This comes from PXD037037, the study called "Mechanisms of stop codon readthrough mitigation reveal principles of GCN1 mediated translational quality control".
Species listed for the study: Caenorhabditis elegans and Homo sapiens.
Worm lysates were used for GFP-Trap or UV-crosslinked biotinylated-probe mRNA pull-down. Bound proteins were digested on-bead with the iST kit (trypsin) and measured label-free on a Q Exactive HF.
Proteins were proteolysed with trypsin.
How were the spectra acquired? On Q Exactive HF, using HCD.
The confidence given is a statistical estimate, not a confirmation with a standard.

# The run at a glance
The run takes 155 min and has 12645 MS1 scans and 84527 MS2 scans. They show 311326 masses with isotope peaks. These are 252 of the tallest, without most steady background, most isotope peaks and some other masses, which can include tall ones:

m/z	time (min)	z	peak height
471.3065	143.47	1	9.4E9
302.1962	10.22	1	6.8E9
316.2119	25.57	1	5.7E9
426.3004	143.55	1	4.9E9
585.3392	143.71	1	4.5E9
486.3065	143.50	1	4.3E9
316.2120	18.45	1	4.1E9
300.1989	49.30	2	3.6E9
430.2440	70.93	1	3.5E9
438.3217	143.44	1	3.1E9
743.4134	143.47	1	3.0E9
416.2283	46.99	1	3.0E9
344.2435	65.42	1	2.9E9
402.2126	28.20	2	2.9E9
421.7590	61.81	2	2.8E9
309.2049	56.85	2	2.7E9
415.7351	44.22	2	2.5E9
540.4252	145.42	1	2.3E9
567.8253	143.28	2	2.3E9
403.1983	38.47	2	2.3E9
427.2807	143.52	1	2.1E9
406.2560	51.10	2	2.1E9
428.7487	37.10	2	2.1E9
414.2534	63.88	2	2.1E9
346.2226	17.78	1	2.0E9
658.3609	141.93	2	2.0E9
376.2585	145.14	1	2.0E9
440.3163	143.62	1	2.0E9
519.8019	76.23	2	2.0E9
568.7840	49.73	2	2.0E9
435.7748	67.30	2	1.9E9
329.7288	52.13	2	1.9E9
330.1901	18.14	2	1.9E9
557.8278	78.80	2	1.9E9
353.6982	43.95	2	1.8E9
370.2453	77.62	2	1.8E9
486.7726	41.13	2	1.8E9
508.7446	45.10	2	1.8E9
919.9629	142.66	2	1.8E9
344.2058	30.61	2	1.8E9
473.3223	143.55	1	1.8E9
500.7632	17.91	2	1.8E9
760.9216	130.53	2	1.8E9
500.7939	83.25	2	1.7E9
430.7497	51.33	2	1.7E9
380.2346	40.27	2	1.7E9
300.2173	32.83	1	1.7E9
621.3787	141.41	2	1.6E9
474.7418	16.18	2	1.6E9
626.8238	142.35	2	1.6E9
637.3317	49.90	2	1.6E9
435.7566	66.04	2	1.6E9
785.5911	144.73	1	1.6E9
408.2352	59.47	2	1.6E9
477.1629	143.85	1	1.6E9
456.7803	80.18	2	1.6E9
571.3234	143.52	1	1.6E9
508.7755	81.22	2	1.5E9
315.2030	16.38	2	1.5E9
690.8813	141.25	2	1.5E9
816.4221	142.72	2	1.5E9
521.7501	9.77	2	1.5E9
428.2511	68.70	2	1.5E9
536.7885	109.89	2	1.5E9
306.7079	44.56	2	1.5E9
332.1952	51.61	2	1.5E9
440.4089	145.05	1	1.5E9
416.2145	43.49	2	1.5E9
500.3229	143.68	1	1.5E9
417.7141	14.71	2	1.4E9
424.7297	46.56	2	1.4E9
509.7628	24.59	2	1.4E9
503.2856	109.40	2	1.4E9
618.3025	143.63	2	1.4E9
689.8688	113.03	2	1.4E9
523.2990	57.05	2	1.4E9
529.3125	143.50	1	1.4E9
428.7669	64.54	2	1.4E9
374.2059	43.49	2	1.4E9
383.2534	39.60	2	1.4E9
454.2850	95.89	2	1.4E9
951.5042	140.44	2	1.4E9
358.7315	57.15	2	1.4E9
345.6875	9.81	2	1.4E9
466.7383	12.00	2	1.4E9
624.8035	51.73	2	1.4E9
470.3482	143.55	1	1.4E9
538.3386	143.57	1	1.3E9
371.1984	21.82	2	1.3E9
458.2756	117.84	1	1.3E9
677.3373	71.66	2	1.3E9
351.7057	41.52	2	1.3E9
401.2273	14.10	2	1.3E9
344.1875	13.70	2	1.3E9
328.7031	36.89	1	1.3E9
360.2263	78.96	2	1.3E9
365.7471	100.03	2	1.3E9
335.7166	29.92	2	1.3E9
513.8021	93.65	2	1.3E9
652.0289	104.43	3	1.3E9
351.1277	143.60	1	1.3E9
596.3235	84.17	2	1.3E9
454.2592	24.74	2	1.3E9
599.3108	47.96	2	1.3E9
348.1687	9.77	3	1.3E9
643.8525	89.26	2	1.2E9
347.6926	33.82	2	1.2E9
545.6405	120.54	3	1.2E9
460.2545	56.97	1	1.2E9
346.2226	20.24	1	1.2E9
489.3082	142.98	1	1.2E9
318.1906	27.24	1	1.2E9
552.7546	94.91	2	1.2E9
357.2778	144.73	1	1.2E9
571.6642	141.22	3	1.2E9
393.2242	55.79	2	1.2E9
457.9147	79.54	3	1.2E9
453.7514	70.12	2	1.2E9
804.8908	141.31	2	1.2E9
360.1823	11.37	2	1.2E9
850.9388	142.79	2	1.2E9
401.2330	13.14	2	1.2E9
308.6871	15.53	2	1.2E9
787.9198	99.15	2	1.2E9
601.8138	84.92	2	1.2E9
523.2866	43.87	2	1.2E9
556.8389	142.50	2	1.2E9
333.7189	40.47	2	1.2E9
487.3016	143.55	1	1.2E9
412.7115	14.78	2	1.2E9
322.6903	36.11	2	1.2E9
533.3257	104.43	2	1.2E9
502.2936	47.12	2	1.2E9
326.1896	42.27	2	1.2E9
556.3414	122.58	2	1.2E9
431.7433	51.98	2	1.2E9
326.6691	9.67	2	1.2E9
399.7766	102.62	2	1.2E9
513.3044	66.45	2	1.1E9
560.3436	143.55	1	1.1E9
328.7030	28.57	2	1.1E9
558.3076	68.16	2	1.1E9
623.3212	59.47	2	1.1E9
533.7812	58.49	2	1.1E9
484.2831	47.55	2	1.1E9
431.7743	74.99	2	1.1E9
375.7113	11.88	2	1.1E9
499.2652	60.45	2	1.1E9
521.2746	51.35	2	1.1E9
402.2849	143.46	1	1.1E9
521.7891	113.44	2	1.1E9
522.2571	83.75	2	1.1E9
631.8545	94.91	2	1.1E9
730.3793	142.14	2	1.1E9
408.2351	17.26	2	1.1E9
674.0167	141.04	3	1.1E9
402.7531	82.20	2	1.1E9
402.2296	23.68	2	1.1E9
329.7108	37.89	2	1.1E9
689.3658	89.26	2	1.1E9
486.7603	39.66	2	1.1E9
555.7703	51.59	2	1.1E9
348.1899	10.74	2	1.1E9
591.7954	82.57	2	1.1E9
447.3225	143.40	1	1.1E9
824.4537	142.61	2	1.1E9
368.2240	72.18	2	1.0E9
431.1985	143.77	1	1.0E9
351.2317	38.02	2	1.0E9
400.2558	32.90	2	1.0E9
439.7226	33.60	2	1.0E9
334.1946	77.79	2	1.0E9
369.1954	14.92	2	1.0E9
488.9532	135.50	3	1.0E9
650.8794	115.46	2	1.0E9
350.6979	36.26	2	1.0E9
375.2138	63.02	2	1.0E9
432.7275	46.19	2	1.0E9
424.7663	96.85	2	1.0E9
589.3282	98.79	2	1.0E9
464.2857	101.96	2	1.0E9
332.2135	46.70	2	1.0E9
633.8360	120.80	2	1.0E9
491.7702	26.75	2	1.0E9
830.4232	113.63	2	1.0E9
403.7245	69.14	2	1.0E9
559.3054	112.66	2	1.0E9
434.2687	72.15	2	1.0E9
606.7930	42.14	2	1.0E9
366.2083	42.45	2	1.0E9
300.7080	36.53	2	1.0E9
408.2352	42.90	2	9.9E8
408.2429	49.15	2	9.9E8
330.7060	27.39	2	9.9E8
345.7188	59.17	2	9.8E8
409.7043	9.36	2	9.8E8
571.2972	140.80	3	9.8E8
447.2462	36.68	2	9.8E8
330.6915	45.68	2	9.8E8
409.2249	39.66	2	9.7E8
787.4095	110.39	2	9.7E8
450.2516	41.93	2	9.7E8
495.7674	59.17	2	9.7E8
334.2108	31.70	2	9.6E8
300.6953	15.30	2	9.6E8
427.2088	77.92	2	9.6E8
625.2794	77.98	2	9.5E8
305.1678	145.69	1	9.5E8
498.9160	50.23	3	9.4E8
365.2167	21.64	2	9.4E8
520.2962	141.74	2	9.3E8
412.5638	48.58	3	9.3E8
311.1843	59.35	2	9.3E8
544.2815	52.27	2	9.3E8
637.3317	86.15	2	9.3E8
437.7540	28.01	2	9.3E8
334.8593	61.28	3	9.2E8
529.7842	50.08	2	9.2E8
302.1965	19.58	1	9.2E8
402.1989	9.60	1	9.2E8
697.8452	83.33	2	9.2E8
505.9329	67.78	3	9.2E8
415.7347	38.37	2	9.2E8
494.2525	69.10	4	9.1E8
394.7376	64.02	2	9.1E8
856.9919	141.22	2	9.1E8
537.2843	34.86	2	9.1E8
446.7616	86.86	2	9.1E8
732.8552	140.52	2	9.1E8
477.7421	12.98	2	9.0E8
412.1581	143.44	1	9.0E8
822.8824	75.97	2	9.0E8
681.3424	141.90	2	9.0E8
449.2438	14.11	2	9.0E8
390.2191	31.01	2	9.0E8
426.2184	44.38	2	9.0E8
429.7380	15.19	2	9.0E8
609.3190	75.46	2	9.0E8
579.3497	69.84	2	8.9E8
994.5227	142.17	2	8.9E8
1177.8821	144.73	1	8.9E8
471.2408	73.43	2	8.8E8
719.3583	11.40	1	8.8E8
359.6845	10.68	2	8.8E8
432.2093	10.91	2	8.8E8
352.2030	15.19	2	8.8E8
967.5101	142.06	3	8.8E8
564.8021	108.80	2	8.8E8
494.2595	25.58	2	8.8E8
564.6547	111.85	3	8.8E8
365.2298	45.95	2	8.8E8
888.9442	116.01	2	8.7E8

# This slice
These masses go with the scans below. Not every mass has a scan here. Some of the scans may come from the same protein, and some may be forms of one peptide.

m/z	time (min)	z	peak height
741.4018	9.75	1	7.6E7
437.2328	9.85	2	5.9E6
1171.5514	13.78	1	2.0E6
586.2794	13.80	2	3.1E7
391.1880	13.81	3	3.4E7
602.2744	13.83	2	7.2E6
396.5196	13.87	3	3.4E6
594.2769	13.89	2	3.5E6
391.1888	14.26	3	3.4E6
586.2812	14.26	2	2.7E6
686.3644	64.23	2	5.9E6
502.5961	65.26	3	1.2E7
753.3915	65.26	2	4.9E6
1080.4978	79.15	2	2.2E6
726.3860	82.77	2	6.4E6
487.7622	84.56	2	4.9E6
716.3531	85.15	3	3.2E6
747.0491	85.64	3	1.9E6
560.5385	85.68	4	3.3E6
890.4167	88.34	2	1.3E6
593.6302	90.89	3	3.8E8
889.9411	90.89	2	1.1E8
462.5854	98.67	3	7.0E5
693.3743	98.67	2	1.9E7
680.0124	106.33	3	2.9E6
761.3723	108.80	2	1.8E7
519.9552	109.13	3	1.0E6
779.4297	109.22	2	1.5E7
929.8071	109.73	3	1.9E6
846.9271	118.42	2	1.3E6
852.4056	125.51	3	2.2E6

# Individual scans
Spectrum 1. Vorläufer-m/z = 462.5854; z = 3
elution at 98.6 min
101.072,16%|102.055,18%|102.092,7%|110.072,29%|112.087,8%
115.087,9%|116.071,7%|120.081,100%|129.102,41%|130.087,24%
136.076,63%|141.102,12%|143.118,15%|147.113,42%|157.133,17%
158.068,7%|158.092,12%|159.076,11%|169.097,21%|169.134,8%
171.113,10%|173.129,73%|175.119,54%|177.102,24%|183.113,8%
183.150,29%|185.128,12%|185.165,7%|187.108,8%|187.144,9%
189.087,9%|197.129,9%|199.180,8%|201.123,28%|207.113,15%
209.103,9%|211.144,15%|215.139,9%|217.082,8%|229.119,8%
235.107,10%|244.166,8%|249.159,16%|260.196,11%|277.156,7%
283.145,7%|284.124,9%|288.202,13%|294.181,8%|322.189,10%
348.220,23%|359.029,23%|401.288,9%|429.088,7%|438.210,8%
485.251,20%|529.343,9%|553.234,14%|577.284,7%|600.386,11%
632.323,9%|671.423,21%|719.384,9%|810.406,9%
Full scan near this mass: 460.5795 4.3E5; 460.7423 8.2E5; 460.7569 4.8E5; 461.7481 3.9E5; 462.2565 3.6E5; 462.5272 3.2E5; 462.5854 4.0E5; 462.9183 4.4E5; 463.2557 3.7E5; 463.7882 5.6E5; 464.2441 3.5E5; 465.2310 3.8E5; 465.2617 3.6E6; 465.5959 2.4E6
Matched peaks: 175.119: y1 +R, 288.202: y2 +L, 401.288: y3 +L, 529.343: y4 +Q, 600.386: y5 +A, 671.423: y6 +A, 158.092: y1-NH3, 171.113: a2, 101.072: imm(Q), 102.055: imm(E), 112.087: imm(R-NH3)
Suggested sequence: TPSENSVAAQLLR (90%)
Protein: Nicalin (nra-2, A5JYX8)

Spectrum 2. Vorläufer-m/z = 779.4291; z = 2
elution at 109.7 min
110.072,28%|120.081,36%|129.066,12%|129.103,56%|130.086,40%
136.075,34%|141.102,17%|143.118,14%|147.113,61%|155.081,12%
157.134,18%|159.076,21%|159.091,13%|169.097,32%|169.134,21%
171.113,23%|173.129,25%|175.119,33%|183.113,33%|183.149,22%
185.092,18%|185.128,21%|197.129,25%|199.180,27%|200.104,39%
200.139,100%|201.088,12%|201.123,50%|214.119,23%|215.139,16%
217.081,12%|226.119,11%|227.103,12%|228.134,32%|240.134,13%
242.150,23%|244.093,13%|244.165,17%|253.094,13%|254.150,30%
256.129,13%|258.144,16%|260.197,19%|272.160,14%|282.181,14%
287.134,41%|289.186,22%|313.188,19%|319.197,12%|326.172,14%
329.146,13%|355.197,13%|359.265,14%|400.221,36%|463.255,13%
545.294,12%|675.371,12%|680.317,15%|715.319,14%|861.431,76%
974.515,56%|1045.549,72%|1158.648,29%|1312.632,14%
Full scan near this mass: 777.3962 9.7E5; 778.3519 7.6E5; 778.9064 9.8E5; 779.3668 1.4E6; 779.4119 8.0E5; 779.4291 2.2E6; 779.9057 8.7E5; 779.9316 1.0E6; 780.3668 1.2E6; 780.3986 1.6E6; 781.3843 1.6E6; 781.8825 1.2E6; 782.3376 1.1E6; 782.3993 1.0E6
Matched peaks: 147.113: y1 +K, 260.197: y2 +I, 359.265: y3 +V, 675.371: y6 +NSD, 861.431: y8 +GE, 974.515: y9 +L, 1045.549: y10 +A, 201.123: b2 +LS, 272.160: b3 +A, 400.221: b4 +Q, 129.103: y1-H2O, 130.086: y1-NH3, 183.113: b2-H2O, 254.150: b3-H2O, 173.129: a2, 244.165: a3, 242.150: int ALG, 287.134: int SAQ, 313.188: int AQL
Suggested sequence: LSAQLALGENSDVIK (99%)
Protein: Aspartate aminotransferase (got-2.2, Q17994)

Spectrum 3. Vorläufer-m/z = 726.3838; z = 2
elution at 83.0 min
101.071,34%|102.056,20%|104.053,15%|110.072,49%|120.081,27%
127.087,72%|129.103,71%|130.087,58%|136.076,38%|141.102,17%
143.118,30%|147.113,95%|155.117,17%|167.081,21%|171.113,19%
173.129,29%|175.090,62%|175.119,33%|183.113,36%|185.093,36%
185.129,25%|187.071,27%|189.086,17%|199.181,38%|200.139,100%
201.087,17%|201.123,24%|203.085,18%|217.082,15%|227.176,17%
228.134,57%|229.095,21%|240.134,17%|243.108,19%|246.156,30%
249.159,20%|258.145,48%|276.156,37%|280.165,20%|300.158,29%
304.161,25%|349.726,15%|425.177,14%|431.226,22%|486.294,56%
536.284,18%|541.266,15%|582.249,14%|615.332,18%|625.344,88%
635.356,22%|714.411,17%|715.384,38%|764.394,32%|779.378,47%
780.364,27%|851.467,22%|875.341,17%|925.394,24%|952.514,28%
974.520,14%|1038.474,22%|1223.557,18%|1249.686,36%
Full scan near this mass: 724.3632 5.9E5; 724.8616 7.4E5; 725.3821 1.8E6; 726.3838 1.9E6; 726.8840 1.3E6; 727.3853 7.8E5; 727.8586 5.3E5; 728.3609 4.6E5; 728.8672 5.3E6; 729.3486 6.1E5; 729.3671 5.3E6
Matched peaks: 147.113: y1 +K, 276.156: y2 +E, 486.294: y4 +PI, 615.332: y5 +E, 714.411: y6 +V, 851.467: y7 +H, 952.514: y8 +T, 1249.686: y11 +PSL, 625.344: y11++, 203.085: b2 +AM, 129.103: y1-H2O, 130.087: y1-NH3, 258.145: y2-H2O, 175.090: a2, 536.284: int PSLTH, 635.356: int PSLTHV, 102.056: imm(E), 104.053: imm(M), 110.072: imm(H)
Suggested sequence: AMPSLTHVEPIEK (99%)
Protein: Isoform b of Beta-lactamase-like protein 2 homolog (Y53F4B.39, Q95Q18-2)

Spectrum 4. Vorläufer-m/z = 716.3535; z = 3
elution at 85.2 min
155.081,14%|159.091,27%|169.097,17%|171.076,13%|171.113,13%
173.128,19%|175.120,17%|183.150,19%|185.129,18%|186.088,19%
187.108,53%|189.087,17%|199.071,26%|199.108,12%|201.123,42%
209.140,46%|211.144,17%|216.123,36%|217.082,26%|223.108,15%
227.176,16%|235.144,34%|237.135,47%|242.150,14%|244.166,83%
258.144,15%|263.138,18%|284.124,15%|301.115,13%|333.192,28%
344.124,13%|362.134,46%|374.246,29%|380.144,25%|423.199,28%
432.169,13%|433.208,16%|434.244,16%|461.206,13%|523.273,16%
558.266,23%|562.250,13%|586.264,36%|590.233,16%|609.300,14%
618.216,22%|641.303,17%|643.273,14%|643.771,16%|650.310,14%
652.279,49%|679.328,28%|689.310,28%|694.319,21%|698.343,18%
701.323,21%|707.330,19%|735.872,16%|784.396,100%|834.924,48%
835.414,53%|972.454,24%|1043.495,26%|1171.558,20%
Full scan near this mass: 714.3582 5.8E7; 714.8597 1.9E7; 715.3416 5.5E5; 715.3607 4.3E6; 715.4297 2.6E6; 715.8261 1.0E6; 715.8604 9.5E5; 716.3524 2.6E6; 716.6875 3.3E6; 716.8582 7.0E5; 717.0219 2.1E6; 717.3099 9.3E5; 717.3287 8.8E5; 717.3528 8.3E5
Matched peaks: 333.192: y2 +WK, 434.244: y3 +T, 650.310: y5 +SE, 972.454: y8 +HNA, 1043.495: y9 +A, 1171.558: y10 +Q, 679.328: y11++ +K(cm), 735.872: y12++ +L, 784.396: y13++ +P, 834.924: y14++ +T, 217.082: b2 +ES, 380.144: b3 +Y, 199.071: b2-H2O, 362.134: b3-H2O, 461.206: b4-H2O, 562.250: b5-H2O, 189.087: a2, 159.091: imm(W)
Suggested sequence: ESYVTPLK(cm)QAHNASETWK (75%); else anything else (25%)
Protein: Cytochrome c oxidase subunit 6A, mitochondrial (cox-6A, Q20779), if the peptide is right

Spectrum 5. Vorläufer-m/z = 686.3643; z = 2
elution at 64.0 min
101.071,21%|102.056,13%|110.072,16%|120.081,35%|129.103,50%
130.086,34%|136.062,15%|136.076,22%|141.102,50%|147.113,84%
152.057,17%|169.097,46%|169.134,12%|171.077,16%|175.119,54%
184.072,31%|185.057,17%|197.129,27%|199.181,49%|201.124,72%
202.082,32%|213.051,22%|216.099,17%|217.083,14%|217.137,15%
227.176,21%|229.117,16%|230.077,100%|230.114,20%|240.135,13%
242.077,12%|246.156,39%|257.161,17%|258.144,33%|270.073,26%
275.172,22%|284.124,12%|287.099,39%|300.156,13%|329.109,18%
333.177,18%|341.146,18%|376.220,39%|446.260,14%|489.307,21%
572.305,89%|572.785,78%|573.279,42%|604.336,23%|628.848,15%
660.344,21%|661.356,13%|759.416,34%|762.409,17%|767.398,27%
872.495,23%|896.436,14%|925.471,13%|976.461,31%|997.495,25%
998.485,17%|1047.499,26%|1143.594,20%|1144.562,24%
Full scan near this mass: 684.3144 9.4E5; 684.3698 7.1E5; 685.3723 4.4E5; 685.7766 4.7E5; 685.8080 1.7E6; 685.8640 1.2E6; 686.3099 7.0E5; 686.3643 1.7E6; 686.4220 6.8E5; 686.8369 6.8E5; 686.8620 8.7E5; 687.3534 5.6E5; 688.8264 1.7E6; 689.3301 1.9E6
Matched peaks: 147.113: y1 +K, 333.177: y3 +GE, 446.260: y4 +I, 976.461: y9, 1047.499: y10 +A, 1144.562: y11 +P, 572.785: y11++, 227.176: b2 +IL, 925.471: b9, 129.103: y1-H2O, 130.086: y1-NH3, 258.144: y2-H2O, 199.181: a2, 300.156: int EIG, 341.146: int PAGD, 101.071: imm(Q), 102.056: imm(E)
Suggested sequence: ILPAGDQTEIGEK at M+1 (85%); else anything else (15%)

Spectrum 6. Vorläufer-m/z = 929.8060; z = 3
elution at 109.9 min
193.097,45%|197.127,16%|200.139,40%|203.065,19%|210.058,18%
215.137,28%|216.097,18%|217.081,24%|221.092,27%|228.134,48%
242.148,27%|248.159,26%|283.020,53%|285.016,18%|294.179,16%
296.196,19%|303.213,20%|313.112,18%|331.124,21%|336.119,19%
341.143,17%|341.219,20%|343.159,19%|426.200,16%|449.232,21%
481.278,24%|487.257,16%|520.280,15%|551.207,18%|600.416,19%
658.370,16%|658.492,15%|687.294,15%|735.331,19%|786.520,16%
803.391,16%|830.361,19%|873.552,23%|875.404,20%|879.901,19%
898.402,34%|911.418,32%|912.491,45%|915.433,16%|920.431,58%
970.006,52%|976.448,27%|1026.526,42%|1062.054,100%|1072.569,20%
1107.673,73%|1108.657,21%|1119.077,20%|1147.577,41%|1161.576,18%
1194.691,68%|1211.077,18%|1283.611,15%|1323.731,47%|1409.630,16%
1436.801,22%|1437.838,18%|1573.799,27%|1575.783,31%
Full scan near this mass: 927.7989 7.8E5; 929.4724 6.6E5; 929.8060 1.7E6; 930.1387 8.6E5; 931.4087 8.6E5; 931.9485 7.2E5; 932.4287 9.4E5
Matched peaks: 303.213: y2 +RK, 600.416: y5 +ALL, 786.520: y7 +SV, 873.552: y8 +S, 1107.673: y10 +PH, 1194.691: y11 +S, 1323.731: y12 +E, 1436.801: y13 +I, 912.491: y17++, 970.006: y18++ +D, 1026.526: y19++ +I, 1062.054: y20++ +A, 221.092: b2 +GY, 336.119: b3 +D, 551.207: b6 +SAG, 735.331: b8 +IA, 200.139: y3-NH3++, 193.097: a2, 216.097: int SAG, 242.148: int AGI, 313.112: int SNE-H2O, 331.124: int SNE
Suggested sequence: GYDSAGIAIDGSNEIESPHSSVALLRK at M+1 (99%)
Protein: glutamine--fructose-6-phosphate transaminase (isomerizing) (gfat-1, Q19130)

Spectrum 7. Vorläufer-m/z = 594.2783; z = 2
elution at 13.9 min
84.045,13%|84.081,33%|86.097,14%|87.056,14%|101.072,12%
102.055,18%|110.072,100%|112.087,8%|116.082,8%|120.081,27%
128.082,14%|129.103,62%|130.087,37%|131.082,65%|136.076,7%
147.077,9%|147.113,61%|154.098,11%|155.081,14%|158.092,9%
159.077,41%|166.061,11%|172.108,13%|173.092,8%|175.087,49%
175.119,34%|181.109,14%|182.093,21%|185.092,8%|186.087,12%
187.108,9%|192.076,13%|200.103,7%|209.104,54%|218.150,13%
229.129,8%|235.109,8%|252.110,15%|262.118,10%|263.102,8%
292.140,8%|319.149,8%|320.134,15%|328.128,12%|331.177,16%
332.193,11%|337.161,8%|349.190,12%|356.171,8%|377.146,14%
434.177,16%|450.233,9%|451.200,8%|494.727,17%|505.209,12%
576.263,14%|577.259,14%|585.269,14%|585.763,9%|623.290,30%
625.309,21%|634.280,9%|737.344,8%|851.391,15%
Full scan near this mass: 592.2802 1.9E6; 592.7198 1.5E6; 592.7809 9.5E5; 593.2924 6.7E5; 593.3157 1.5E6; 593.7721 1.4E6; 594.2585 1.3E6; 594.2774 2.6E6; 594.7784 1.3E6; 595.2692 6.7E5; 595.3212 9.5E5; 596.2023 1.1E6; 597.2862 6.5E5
Matched peaks: 147.113: y1 +K, 349.190: y2 +W(ox), 450.233: y3 +T, 737.344: y6 +ASE, 851.391: y7 +N, 494.727: y8++ +H, 200.103: b2 +QA, 337.161: b3 +H, 451.200: b4 +N, 129.103: y1-H2O, 130.087: y1-NH3, 331.177: y2-H2O, 182.093: b2-H2O, 319.149: b3-H2O, 320.134: b3-NH3, 434.177: b4-NH3, 505.209: b5-NH3, 101.072: a1, 172.108: a2, 585.269: prec-H2O++, 585.763: prec-NH3++, 84.045: imm(E-H2O), 84.081: imm(K-NH3), 87.056: imm(N), 102.055: imm(E), 110.072: imm(H)
Suggested sequence: QAHNASETW(ox)K (90%)
Protein: Cytochrome c oxidase subunit 6A, mitochondrial (cox-6A, Q20779)

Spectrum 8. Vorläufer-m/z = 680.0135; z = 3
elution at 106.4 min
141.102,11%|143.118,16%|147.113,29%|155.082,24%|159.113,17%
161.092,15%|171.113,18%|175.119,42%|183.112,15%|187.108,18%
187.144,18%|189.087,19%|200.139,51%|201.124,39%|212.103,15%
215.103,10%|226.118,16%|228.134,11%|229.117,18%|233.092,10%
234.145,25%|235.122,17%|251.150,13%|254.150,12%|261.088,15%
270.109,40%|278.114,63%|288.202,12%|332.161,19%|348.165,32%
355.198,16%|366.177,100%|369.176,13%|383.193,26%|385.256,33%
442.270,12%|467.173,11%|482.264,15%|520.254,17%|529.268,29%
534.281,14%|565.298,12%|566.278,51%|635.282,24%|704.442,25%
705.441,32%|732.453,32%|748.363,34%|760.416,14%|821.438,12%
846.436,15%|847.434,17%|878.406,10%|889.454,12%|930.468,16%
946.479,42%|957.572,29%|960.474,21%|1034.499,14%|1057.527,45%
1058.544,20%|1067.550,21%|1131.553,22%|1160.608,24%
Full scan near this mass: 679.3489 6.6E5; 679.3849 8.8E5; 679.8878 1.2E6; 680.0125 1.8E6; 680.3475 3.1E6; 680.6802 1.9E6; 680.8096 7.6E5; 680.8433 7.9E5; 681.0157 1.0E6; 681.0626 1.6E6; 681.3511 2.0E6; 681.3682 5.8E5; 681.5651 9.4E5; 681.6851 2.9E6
Matched peaks: 175.119: y1 +R, 288.202: y2 +I, 385.256: y3 +P, 732.453: y6 +PHI, 957.572: y8 +PQ, 189.087: b2 +TS, 467.173: b4 +YD, 960.474: y17-NH3++, 161.092: a2
Suggested sequence: TSYDVEVADTPQPHIPIR (90%)
Protein: Protein phosphatase fem-2 (fem-2, P49594)

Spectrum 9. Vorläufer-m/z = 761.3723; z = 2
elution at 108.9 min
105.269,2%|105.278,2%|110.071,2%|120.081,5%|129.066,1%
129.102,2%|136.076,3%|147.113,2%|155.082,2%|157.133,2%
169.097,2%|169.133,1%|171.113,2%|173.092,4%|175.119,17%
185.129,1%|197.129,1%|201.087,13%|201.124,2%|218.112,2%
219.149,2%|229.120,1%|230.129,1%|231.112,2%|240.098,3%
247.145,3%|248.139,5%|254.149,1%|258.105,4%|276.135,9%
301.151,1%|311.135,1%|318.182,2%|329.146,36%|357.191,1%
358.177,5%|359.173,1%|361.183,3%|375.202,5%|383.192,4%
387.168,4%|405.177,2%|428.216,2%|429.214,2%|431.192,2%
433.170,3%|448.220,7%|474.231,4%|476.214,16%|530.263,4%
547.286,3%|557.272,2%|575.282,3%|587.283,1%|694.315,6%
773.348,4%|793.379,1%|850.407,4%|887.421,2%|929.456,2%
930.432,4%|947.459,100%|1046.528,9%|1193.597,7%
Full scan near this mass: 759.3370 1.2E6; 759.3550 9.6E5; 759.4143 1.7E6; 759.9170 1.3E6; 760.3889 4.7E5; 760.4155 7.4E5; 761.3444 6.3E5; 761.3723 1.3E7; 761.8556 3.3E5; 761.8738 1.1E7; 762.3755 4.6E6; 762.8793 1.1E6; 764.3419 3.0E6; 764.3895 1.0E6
Matched peaks: 175.119: y1 +R, 361.183: y3 +AD, 694.315: y6 +GFE, 793.379: y7 +V, 850.407: y8 +G, 947.459: y9 +P, 474.231: y9++, 1046.528: y10 +V, 1193.597: y11 +F, 201.087: b2 +AE, 329.146: b3 +Q, 476.214: b4 +F, 575.282: b5 +V, 929.456: y9-H2O, 930.432: y9-NH3, 311.135: b3-H2O, 557.272: b5-H2O, 173.092: a2, 301.151: a3, 448.220: a4, 547.286: a5, 155.082: int PG, 169.133: int VP-CO, 197.129: int VP, 219.149: int FV-CO, 247.145: int FV, 248.139: int QF-CO, 254.149: int VPG, 276.135: int QF, 375.202: int QFV, 387.168: int EQF-H2O, 405.177: int EQF, 587.283: int PGVGFE, 120.081: imm(F)
Suggested sequence: AEQFVPGVGFEADR (99%)
Protein: Cytochrome c oxidase subunit 6A, mitochondrial (cox-6A, Q20779)

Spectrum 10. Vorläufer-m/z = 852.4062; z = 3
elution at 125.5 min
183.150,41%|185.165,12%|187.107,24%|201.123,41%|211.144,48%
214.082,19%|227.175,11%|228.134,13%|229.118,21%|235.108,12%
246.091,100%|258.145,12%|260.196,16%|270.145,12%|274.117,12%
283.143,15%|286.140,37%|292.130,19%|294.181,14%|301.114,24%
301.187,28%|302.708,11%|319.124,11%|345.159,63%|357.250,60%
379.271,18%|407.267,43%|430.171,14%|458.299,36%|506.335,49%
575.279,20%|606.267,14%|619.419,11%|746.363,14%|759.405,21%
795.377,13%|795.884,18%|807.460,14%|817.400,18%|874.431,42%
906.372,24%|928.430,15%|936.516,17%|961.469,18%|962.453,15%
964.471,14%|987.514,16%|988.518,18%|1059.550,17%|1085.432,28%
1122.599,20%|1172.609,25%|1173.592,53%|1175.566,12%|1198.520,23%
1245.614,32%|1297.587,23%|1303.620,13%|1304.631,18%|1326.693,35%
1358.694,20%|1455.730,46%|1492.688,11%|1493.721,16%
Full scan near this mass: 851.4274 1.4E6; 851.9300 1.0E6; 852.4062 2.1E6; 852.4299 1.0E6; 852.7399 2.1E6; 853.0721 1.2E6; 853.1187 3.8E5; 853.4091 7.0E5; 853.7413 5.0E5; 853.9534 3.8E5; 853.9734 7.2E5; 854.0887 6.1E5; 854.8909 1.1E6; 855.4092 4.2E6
Matched peaks: 260.196: y2 +LK, 357.250: y3 +P, 458.299: y4 +T, 807.460: y7 +SYV, 936.516: y8 +E, 1122.599: y9 +K(cm), 1326.693: y11 +GF, 1455.730: y12 +E, 319.124: b4, 214.082: b3-H2O, 301.114: b4-H2O
Suggested sequence: SSGSFYGSNNVEGFK(cm)ESYVTPLK (40%); else anything else (60%)
Protein: Cytochrome c oxidase subunit 6A, mitochondrial (cox-6A, Q20779), if the peptide is right

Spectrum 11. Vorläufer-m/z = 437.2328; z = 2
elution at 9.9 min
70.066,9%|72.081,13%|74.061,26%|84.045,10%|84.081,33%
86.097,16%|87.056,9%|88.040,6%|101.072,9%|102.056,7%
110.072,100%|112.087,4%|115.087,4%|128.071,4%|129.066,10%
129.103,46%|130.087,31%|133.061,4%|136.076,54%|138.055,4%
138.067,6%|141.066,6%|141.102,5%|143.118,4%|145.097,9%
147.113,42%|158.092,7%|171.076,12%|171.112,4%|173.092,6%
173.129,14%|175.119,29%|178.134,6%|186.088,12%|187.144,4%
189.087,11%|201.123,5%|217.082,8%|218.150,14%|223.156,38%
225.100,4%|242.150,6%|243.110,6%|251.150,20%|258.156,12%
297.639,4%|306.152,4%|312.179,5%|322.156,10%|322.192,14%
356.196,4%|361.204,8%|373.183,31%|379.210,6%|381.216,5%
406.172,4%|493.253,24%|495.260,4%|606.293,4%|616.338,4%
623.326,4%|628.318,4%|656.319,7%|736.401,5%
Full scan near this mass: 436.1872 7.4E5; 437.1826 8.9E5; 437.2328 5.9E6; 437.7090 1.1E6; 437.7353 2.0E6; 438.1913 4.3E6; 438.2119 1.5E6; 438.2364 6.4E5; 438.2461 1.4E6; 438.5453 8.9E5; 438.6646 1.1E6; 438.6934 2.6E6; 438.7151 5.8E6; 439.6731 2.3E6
Matched peaks: 147.113: y1 +K, 218.150: y2 +A, 381.216: y3 +Y, 495.260: y4 +N, 736.401: y6 +IQ, 251.150: b2 +HI, 379.210: b3 +Q, 493.253: b4 +N, 656.319: b5 +Y, 129.103: y1-H2O, 130.087: y1-NH3, 201.123: y2-NH3, 606.293: y5-NH3, 361.204: b3-H2O, 223.156: a2, 628.318: a5, 242.150: int IQ, 243.110: int QN, 356.196: int IQN, 406.172: int QNY, 84.045: imm(Q-NH3), 84.081: imm(K-NH3), 86.097: imm(L/I), 87.056: imm(N), 101.072: imm(Q), 110.072: imm(H), 136.076: imm(Y)
Suggested sequence: HIQNYAK (99%)
Protein: RNA-directed DNA polymerase (Q17329)

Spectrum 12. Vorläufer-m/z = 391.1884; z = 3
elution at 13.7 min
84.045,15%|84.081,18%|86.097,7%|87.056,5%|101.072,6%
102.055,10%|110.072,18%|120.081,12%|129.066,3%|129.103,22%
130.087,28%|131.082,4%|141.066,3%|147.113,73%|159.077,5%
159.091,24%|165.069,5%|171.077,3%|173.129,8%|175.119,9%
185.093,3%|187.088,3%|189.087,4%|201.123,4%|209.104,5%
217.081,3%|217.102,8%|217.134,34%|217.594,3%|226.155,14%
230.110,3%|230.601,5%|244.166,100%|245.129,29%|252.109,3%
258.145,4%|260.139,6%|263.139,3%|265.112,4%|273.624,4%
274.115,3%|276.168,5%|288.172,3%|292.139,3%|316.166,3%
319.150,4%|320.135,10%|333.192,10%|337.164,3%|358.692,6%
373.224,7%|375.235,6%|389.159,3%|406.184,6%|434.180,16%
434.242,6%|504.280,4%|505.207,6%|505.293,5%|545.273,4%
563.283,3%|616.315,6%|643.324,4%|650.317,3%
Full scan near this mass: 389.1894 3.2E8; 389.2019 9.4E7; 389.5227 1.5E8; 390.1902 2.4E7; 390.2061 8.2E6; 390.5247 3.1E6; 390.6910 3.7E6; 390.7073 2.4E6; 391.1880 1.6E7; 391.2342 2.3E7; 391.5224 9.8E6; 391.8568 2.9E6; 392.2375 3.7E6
Relative to scan 7, the neutral mass is about 16.00 Da lighter. Shared peaks include that scan's b3 and y1. Shifted by that mass: scan 7's y2 to 333.192, y3 to 434.242.
Matched peaks: 147.113: y1 +K, 333.192: y2 +W, 434.242: y3 +T, 563.283: y4 +E, 650.317: y5 +S, 337.164: b3 +QAH, 129.103: y1-H2O, 130.087: y1-NH3, 316.166: y2-NH3, 545.273: y4-H2O, 319.150: b3-H2O, 320.135: b3-NH3, 434.180: b4-NH3, 217.102: b4-H2O++, 217.594: b4-NH3++, 101.072: a1, 84.045: imm(E-H2O), 84.081: imm(K-NH3), 87.056: imm(N), 102.055: imm(E), 110.072: imm(H), 159.091: imm(W)
Suggested sequence: QAHNASETWK (99%)
Protein: Cytochrome c oxidase subunit 6A, mitochondrial (cox-6A, Q20779)

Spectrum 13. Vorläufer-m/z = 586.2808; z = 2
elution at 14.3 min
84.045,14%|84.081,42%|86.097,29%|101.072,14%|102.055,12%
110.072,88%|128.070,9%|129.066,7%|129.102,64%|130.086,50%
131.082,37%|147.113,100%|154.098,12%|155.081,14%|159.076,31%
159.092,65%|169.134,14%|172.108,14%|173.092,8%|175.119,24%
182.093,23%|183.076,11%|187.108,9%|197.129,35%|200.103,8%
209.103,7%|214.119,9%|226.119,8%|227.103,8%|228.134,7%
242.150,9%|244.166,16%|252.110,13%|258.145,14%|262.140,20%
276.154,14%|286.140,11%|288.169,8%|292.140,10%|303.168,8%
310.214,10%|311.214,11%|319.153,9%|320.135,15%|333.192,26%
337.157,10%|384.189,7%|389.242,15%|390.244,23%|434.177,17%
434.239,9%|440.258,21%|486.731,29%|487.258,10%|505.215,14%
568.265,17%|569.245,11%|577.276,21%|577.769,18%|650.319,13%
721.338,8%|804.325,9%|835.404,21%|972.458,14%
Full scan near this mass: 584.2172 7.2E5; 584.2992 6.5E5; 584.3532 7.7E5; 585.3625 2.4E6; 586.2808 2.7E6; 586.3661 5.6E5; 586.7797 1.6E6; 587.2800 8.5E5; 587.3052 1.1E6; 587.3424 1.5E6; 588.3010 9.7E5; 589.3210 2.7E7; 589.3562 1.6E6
The same neutral mass as scan 12, in a different charge state. Recurring here: scan 12's b3, y1, y2, y3 and y5.
Matched peaks: 147.113: y1 +K, 333.192: y2 +W, 434.239: y3 +T, 650.319: y5 +SE, 721.338: y6 +A, 835.404: y7 +N, 972.458: y8 +H, 486.731: y8++, 200.103: b2 +QA, 337.157: b3 +H, 129.102: y1-H2O, 130.086: y1-NH3, 182.093: b2-H2O, 183.076: b2-NH3, 319.153: b3-H2O, 320.135: b3-NH3, 434.177: b4-NH3, 505.215: b5-NH3, 101.072: a1, 172.108: a2, 577.276: prec-H2O++, 577.769: prec-NH3++, 131.082: int AS-CO, 159.076: int AS, 209.103: int AH, 252.110: int HN, 84.045: imm(E-H2O), 84.081: imm(K-NH3), 102.055: imm(E), 110.072: imm(H), 159.092: imm(W)
Suggested sequence: QAHNASETWK (99%)
Protein: Cytochrome c oxidase subunit 6A, mitochondrial (cox-6A, Q20779)

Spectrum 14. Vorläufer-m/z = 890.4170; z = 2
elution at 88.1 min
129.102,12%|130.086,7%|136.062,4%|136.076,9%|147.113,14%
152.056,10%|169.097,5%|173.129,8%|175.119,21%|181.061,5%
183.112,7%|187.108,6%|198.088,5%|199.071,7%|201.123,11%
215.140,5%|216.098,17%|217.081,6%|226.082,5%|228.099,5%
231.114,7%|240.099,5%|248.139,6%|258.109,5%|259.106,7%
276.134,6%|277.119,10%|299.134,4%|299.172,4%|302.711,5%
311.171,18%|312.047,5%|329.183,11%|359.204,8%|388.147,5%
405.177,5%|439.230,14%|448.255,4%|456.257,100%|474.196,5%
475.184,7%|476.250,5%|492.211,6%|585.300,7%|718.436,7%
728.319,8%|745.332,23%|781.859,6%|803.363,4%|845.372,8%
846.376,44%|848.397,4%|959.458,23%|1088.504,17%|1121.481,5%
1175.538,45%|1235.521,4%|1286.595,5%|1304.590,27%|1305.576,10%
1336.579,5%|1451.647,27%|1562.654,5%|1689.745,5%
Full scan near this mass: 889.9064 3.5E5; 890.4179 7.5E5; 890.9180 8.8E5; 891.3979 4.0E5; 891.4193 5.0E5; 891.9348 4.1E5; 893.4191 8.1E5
Matched peaks: 175.119: y1 +R, 359.204: y3 +PS, 456.257: y4 +P, 585.300: y5 +E, 745.332: y6 +C(cam), 846.376: y7 +T, 959.458: y8 +I, 1088.504: y9 +E, 1175.538: y10 +S, 1304.590: y11 +E, 1451.647: y12 +F, 201.123: b2 +LS, 329.183: b3 +Q, 476.250: b4 +F, 439.230: y4-NH3, 183.112: b2-H2O, 311.171: b3-H2O, 803.363: b7-H2O, 173.129: a2, 448.255: a4, 198.088: int SQ-H2O, 199.071: int ES-H2O, 215.140: int IT, 216.098: int SQ, 217.081: int ES, 248.139: int QF-CO, 259.106: int FE-H2O, 276.134: int QF, 277.119: int FE, 405.177: int QFE, 492.211: int SQFE
Suggested sequence: LSQFESEITC(cam)EPPSR (99%)
Protein: Phospholipid-transporting ATPase tat-1 (tat-1, Q9U280)

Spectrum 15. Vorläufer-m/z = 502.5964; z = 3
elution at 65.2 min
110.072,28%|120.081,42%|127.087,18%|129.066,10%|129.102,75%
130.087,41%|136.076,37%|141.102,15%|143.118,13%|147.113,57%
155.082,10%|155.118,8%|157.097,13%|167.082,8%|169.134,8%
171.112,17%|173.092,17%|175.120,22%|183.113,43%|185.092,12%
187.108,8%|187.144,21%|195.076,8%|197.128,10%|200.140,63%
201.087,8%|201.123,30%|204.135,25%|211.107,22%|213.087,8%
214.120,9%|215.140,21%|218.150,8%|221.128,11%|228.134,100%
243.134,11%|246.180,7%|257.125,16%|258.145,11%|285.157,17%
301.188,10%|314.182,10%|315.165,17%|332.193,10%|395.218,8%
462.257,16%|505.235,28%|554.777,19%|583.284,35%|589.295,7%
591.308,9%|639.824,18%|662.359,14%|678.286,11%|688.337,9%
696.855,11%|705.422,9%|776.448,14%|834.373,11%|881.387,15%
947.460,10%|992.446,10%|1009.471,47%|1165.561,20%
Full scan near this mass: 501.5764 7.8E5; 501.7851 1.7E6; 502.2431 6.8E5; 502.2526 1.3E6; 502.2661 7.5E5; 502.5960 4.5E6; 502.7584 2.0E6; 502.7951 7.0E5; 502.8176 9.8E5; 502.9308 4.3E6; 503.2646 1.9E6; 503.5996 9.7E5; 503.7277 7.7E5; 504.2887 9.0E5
Matched peaks: 147.113: y1 +K, 204.135: y2 +G, 332.193: y3 +Q, 1009.471: y9, 505.235: y9++, 554.777: y10++ +V, 1165.561: y11 +G, 583.284: y11++, 639.824: y12++ +L, 228.134: b2 +IN, 129.102: y1-H2O, 130.087: y1-NH3, 187.108: y2-NH3, 314.182: y3-H2O, 315.165: y3-NH3, 992.446: y9-NH3, 688.337: y13-NH3++, 211.107: b2-NH3, 200.140: a2, 129.066: int GA, 143.118: int LG-CO, 157.097: int GV, 171.112: int LG, 214.120: int GVG, 285.157: int NLG, 136.076: imm(Y)
Suggested sequence: INLGVGAYRDDQGK (99%)
Protein: Aspartate aminotransferase (got-2.2, Q17994)

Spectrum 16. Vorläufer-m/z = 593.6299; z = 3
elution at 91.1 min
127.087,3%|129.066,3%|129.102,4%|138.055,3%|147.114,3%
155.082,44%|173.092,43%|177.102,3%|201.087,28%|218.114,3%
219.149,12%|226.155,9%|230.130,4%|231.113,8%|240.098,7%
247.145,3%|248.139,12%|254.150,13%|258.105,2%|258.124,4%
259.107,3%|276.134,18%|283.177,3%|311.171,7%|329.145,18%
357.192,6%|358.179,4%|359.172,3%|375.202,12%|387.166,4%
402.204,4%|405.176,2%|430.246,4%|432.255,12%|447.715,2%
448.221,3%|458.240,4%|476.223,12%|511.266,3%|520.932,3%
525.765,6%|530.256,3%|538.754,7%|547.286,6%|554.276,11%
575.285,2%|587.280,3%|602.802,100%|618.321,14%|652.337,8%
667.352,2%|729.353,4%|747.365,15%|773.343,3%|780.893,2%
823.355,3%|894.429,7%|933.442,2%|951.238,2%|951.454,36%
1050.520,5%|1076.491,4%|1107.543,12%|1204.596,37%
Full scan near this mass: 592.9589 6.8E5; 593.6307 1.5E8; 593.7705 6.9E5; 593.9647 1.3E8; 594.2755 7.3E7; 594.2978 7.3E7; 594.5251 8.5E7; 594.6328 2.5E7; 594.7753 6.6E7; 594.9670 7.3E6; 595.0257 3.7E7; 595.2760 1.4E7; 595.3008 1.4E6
Compared with scan 9, the neutral mass is about 257.14 Da heavier. Shared peaks include that scan's b2, b3 and b5. Moved by the same mass: scan 9's y1 to 432.255 (y3 here), y3 to 618.321 (y5 here), y6 to 951.454 (y8 here), y7 to 1050.520 (y9 here), y8 to 1107.543 (y10 here).
Matched peaks: 147.114: y1 +K, 432.255: y3 +RE, 547.286: y4 +D, 618.321: y5 +A, 747.365: y6 +E, 894.429: y7 +F, 447.715: y7++, 951.454: y8 +G, 1050.520: y9 +V, 525.765: y9++, 1107.543: y10 +G, 554.276: y10++, 1204.596: y11 +P, 602.802: y11++, 652.337: y12++ +V, 201.087: b2 +AE, 329.145: b3 +Q, 575.285: b5 +FV, 729.353: b7 +PG, 129.102: y1-H2O, 530.256: y4-NH3, 933.442: y8-H2O, 780.893: y14-H2O++, 173.092: a2, 127.087: int PG-CO, 155.082: int PG, 219.149: int FV-CO, 247.145: int FV, 248.139: int QF-CO, 254.150: int VPG, 276.134: int QF, 311.171: int PGVG, 375.202: int QFV, 387.166: int EQF-H2O, 405.176: int EQF, 458.240: int PGVGF, 587.280: int PGVGFE
Suggested sequence: AEQFVPGVGFEADREK (99%)
Protein: Cytochrome c oxidase subunit 6A, mitochondrial (cox-6A, Q20779)

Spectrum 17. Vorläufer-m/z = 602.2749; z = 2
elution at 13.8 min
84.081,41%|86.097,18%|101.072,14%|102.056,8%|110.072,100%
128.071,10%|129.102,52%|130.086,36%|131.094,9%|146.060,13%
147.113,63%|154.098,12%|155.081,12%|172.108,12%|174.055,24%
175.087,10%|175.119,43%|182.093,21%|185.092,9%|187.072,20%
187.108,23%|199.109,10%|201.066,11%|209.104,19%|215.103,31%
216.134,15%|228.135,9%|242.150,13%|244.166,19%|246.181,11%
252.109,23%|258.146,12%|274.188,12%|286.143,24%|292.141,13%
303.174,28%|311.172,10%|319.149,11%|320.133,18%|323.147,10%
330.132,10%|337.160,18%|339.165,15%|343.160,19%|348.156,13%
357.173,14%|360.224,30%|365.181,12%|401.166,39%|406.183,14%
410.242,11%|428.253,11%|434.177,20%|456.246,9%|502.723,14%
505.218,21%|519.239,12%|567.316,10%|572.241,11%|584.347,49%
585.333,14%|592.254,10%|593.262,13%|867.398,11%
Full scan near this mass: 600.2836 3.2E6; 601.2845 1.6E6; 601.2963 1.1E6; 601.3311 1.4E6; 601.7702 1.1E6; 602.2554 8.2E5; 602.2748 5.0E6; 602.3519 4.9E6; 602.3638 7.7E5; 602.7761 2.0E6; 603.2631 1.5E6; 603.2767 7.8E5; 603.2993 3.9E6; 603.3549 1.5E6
Matched peaks: 147.113: y1 +K, 365.181: y2 +W(diox), 867.398: y7, 502.723: y8++ +H, 337.160: b3 +QAH, 129.102: y1-H2O, 130.086: y1-NH3, 348.156: y2-NH3, 182.093: b2-H2O, 319.149: b3-H2O, 320.133: b3-NH3, 434.177: b4-NH3, 505.218: b5-NH3, 592.254: b6-NH3, 101.072: a1, 172.108: a2, 593.262: prec-H2O++, 323.147: int AHN, 84.081: imm(K-NH3), 102.056: imm(E), 110.072: imm(H)
Suggested sequence: QAHNASETW(diox)K (40%); else anything else (60%)
Protein: Cytochrome c oxidase subunit 6A, mitochondrial (cox-6A, Q20779), if the peptide is right

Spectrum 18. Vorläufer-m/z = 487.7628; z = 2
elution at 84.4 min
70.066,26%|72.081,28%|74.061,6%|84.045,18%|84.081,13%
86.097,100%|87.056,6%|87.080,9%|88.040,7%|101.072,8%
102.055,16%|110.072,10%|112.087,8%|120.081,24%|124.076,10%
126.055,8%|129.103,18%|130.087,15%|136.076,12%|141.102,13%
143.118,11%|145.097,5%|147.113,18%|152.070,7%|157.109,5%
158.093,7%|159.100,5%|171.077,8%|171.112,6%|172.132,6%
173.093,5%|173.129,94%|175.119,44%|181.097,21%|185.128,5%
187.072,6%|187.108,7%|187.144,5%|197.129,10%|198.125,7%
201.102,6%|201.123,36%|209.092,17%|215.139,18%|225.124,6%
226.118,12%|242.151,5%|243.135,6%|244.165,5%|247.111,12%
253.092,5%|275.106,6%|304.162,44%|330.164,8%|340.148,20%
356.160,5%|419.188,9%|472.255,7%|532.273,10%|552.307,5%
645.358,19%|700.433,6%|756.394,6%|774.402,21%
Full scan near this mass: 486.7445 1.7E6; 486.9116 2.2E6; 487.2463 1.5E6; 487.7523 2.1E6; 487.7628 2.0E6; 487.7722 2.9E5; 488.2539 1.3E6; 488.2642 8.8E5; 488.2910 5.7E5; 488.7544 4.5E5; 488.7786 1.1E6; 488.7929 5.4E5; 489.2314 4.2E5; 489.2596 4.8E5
Matched peaks: 175.119: y1 +R, 304.162: y2 +E, 419.188: y3 +D, 532.273: y4 +L, 645.358: y5 +L, 774.402: y6 +E, 201.123: b2 +SL, 330.164: b3 +E, 157.109: y1-H2O, 158.093: y1-NH3, 756.394: y6-H2O, 173.129: a2, 215.139: int LE-CO, 225.124: int LE-H2O, 243.135: int LE, 84.045: imm(E-H2O), 86.097: imm(L/I), 88.040: imm(D), 102.055: imm(E), 112.087: imm(R-NH3)
Suggested sequence: SLELLDER (99%)
Protein: Protein phosphatase fem-2 (fem-2, P49594)

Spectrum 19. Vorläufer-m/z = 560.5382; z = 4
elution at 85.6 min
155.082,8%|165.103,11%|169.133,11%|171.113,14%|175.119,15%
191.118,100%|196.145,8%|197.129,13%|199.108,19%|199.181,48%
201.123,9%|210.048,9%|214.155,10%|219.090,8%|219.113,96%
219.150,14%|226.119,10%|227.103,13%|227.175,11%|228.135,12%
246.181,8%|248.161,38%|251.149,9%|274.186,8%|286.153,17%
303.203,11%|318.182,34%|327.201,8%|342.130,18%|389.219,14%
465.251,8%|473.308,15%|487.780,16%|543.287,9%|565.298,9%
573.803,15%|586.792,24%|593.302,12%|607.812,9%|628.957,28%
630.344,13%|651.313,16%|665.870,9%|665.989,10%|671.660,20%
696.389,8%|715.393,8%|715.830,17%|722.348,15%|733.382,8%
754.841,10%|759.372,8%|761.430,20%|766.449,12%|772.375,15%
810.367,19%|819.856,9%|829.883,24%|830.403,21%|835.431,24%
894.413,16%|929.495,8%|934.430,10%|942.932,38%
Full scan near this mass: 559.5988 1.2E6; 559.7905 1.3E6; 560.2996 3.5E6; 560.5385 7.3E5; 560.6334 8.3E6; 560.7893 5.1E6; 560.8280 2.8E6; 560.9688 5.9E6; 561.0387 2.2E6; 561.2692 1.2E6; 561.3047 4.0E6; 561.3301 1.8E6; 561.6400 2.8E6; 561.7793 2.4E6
Matched peaks: 248.161: y2 +TK, 586.792: y9++, 651.313: y10++ +E, 715.830: y11++ +E, 772.375: y12++ +L, 829.883: y13++ +D, 894.413: y14++ +E, 942.932: y15++ +P, 628.957: y15+++, 671.660: y16+++ +K, 227.175: b2 +LI, 696.389: b6, 934.430: y15-NH3++, 169.133: b3-H2O++, 199.181: a2, 342.130: int PED
Suggested sequence: LIKPEDLEEHERLMEETK (99%)
Protein: Bestrophin homolog 14 (best-14, Q19978)

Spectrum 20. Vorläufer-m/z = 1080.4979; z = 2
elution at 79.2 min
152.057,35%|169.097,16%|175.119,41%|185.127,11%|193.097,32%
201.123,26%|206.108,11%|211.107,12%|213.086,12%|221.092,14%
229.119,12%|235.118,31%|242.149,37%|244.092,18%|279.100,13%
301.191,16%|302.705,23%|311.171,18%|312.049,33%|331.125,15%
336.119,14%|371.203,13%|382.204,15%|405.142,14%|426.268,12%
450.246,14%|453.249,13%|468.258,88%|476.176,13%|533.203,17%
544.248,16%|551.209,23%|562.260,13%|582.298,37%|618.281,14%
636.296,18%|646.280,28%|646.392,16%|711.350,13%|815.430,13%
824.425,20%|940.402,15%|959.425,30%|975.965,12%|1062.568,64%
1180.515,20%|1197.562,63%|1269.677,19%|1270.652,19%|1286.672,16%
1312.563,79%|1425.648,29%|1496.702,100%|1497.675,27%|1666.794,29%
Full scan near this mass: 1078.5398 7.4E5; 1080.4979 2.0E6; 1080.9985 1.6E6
Matched peaks: 371.203: y3 +HSK, 468.258: y4 +P, 582.298: y5 +N, 711.350: y6 +E, 824.425: y7 +I, 1197.562: y11, 1312.563: y12 +D, 1425.648: y13 +I, 1496.702: y14 +A, 1666.794: y16 +GI, 221.092: b2 +GY, 336.119: b3 +D, 551.209: b6 +SAG, 450.246: y4-H2O, 562.260: y10-NH3++, 1180.515: y11-NH3, 405.142: b4-H2O, 476.176: b5-H2O, 533.203: b6-H2O, 646.280: b7-H2O, 193.097: a2, 185.127: int IA, 201.123: int ID-CO, 229.119: int ID, 235.118: int PH, 242.149: int AGI, 244.092: int EN, 331.125: int DSAG
Suggested sequence: GYDSAGIAIDGSNDIENPHSK (99%)
Protein: a variant or close relative of glutamine--fructose-6-phosphate transaminase (isomerizing) (gfat-1, Q19130)

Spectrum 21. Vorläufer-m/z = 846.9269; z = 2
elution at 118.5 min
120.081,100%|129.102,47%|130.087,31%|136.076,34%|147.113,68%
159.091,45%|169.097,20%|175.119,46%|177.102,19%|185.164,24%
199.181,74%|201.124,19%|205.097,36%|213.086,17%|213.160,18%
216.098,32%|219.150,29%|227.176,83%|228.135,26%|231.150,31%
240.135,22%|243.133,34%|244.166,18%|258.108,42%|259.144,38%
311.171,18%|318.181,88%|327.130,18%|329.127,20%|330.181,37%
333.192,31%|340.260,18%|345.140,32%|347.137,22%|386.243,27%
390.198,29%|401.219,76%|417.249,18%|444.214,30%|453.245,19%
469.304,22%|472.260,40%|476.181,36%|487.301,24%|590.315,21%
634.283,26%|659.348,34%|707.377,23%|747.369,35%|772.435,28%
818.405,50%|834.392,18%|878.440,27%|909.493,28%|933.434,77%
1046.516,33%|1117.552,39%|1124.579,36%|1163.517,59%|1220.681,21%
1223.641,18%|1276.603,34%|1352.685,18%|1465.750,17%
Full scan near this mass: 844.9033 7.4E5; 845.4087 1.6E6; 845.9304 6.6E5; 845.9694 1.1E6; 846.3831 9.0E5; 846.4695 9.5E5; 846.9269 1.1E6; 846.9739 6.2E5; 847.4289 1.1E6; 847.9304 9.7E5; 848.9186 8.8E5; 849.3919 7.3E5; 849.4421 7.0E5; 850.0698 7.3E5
Matched peaks: 147.113: y1 +K, 390.198: y4 +GGE, 590.315: y6 +SL, 834.392: y8 +DE, 1163.517: y12, 1276.603: y13 +L, 205.097: b2 +GF, 318.181: b3 +I, 417.249: b4 +V, 129.102: y1-H2O, 130.087: y1-NH3, 177.102: a2, 228.135: int LGG, 120.081: imm(F)
Suggested sequence: GFIVLGSNADESLGGEK (99%)
Protein: Oxidation resistance protein 1 (lmd-3, H2L003)

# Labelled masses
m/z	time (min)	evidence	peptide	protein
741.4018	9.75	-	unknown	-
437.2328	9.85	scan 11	HIQNYAK	RNA-directed DNA polymerase (Q17329)
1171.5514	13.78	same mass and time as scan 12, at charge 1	QAHNASETWK	cox-6A
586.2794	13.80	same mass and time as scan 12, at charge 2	QAHNASETWK	cox-6A
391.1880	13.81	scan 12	QAHNASETWK	cox-6A
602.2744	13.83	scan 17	QAHNASETW(diox)K (only a guess)	cox-6A, if the peptide is right
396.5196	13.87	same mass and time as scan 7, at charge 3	QAHNASETW(ox)K	cox-6A
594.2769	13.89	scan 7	QAHNASETW(ox)K	cox-6A
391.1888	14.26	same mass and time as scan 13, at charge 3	QAHNASETWK	cox-6A
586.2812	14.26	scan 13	QAHNASETWK	cox-6A
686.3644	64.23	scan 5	ILPAGDQTEIGEK at M+1	-
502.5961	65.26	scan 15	INLGVGAYRDDQGK	got-2.2
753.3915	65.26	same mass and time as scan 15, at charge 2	INLGVGAYRDDQGK	got-2.2
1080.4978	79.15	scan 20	GYDSAGIAIDGSNDIENPHSK	a variant or close relative of gfat-1
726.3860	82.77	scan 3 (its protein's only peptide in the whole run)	AMPSLTHVEPIEK	Y53F4B.39 (rests on one peptide)
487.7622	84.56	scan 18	SLELLDER	fem-2
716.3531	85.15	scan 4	ESYVTPLK(cm)QAHNASETWK (uncertain)	cox-6A, if the peptide is right
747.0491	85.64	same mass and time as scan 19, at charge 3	LIKPEDLEEHERLMEETK	best-14
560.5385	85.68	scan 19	LIKPEDLEEHERLMEETK	best-14
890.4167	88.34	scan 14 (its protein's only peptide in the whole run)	LSQFESEITC(cam)EPPSR	tat-1 (rests on one peptide)
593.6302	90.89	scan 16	AEQFVPGVGFEADREK	cox-6A
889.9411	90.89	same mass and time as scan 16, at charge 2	AEQFVPGVGFEADREK	cox-6A
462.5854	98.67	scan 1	TPSENSVAAQLLR	nra-2
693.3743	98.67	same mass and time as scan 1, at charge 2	TPSENSVAAQLLR	nra-2
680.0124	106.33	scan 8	TSYDVEVADTPQPHIPIR	fem-2
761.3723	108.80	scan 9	AEQFVPGVGFEADR	cox-6A
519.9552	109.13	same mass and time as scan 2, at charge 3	LSAQLALGENSDVIK	got-2.2
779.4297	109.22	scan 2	LSAQLALGENSDVIK	got-2.2
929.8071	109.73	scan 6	GYDSAGIAIDGSNEIESPHSSVALLRK at M+1	gfat-1
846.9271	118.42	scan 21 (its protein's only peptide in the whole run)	GFIVLGSNADESLGGEK	lmd-3 (rests on one peptide)
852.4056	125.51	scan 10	SSGSFYGSNNVEGFK(cm)ESYVTPLK (only a guess)	cox-6A, if the peptide is right

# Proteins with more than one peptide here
- Scans 2 and 15: 2 peptides of Aspartate aminotransferase (got-2.2, Q17994). These scans cover residues 45-58 and 93-107 of its 414 residues.
- Scans 6 and 20: 2 peptides of glutamine--fructose-6-phosphate transaminase (isomerizing) (gfat-1, Q19130) or of its close relatives.
- Scans 7, 9, 12, 13 and 16: 3 peptides of Cytochrome c oxidase subunit 6A, mitochondrial (cox-6A, Q20779). These scans cover residues 43-52 and 112-127 of its 128 residues. Scans 4, 10 and 17 may belong here too.
- Scans 8 and 18: 2 peptides of Protein phosphatase fem-2 (fem-2, P49594). These scans cover residues 38-55 and 241-248 of its 449 residues.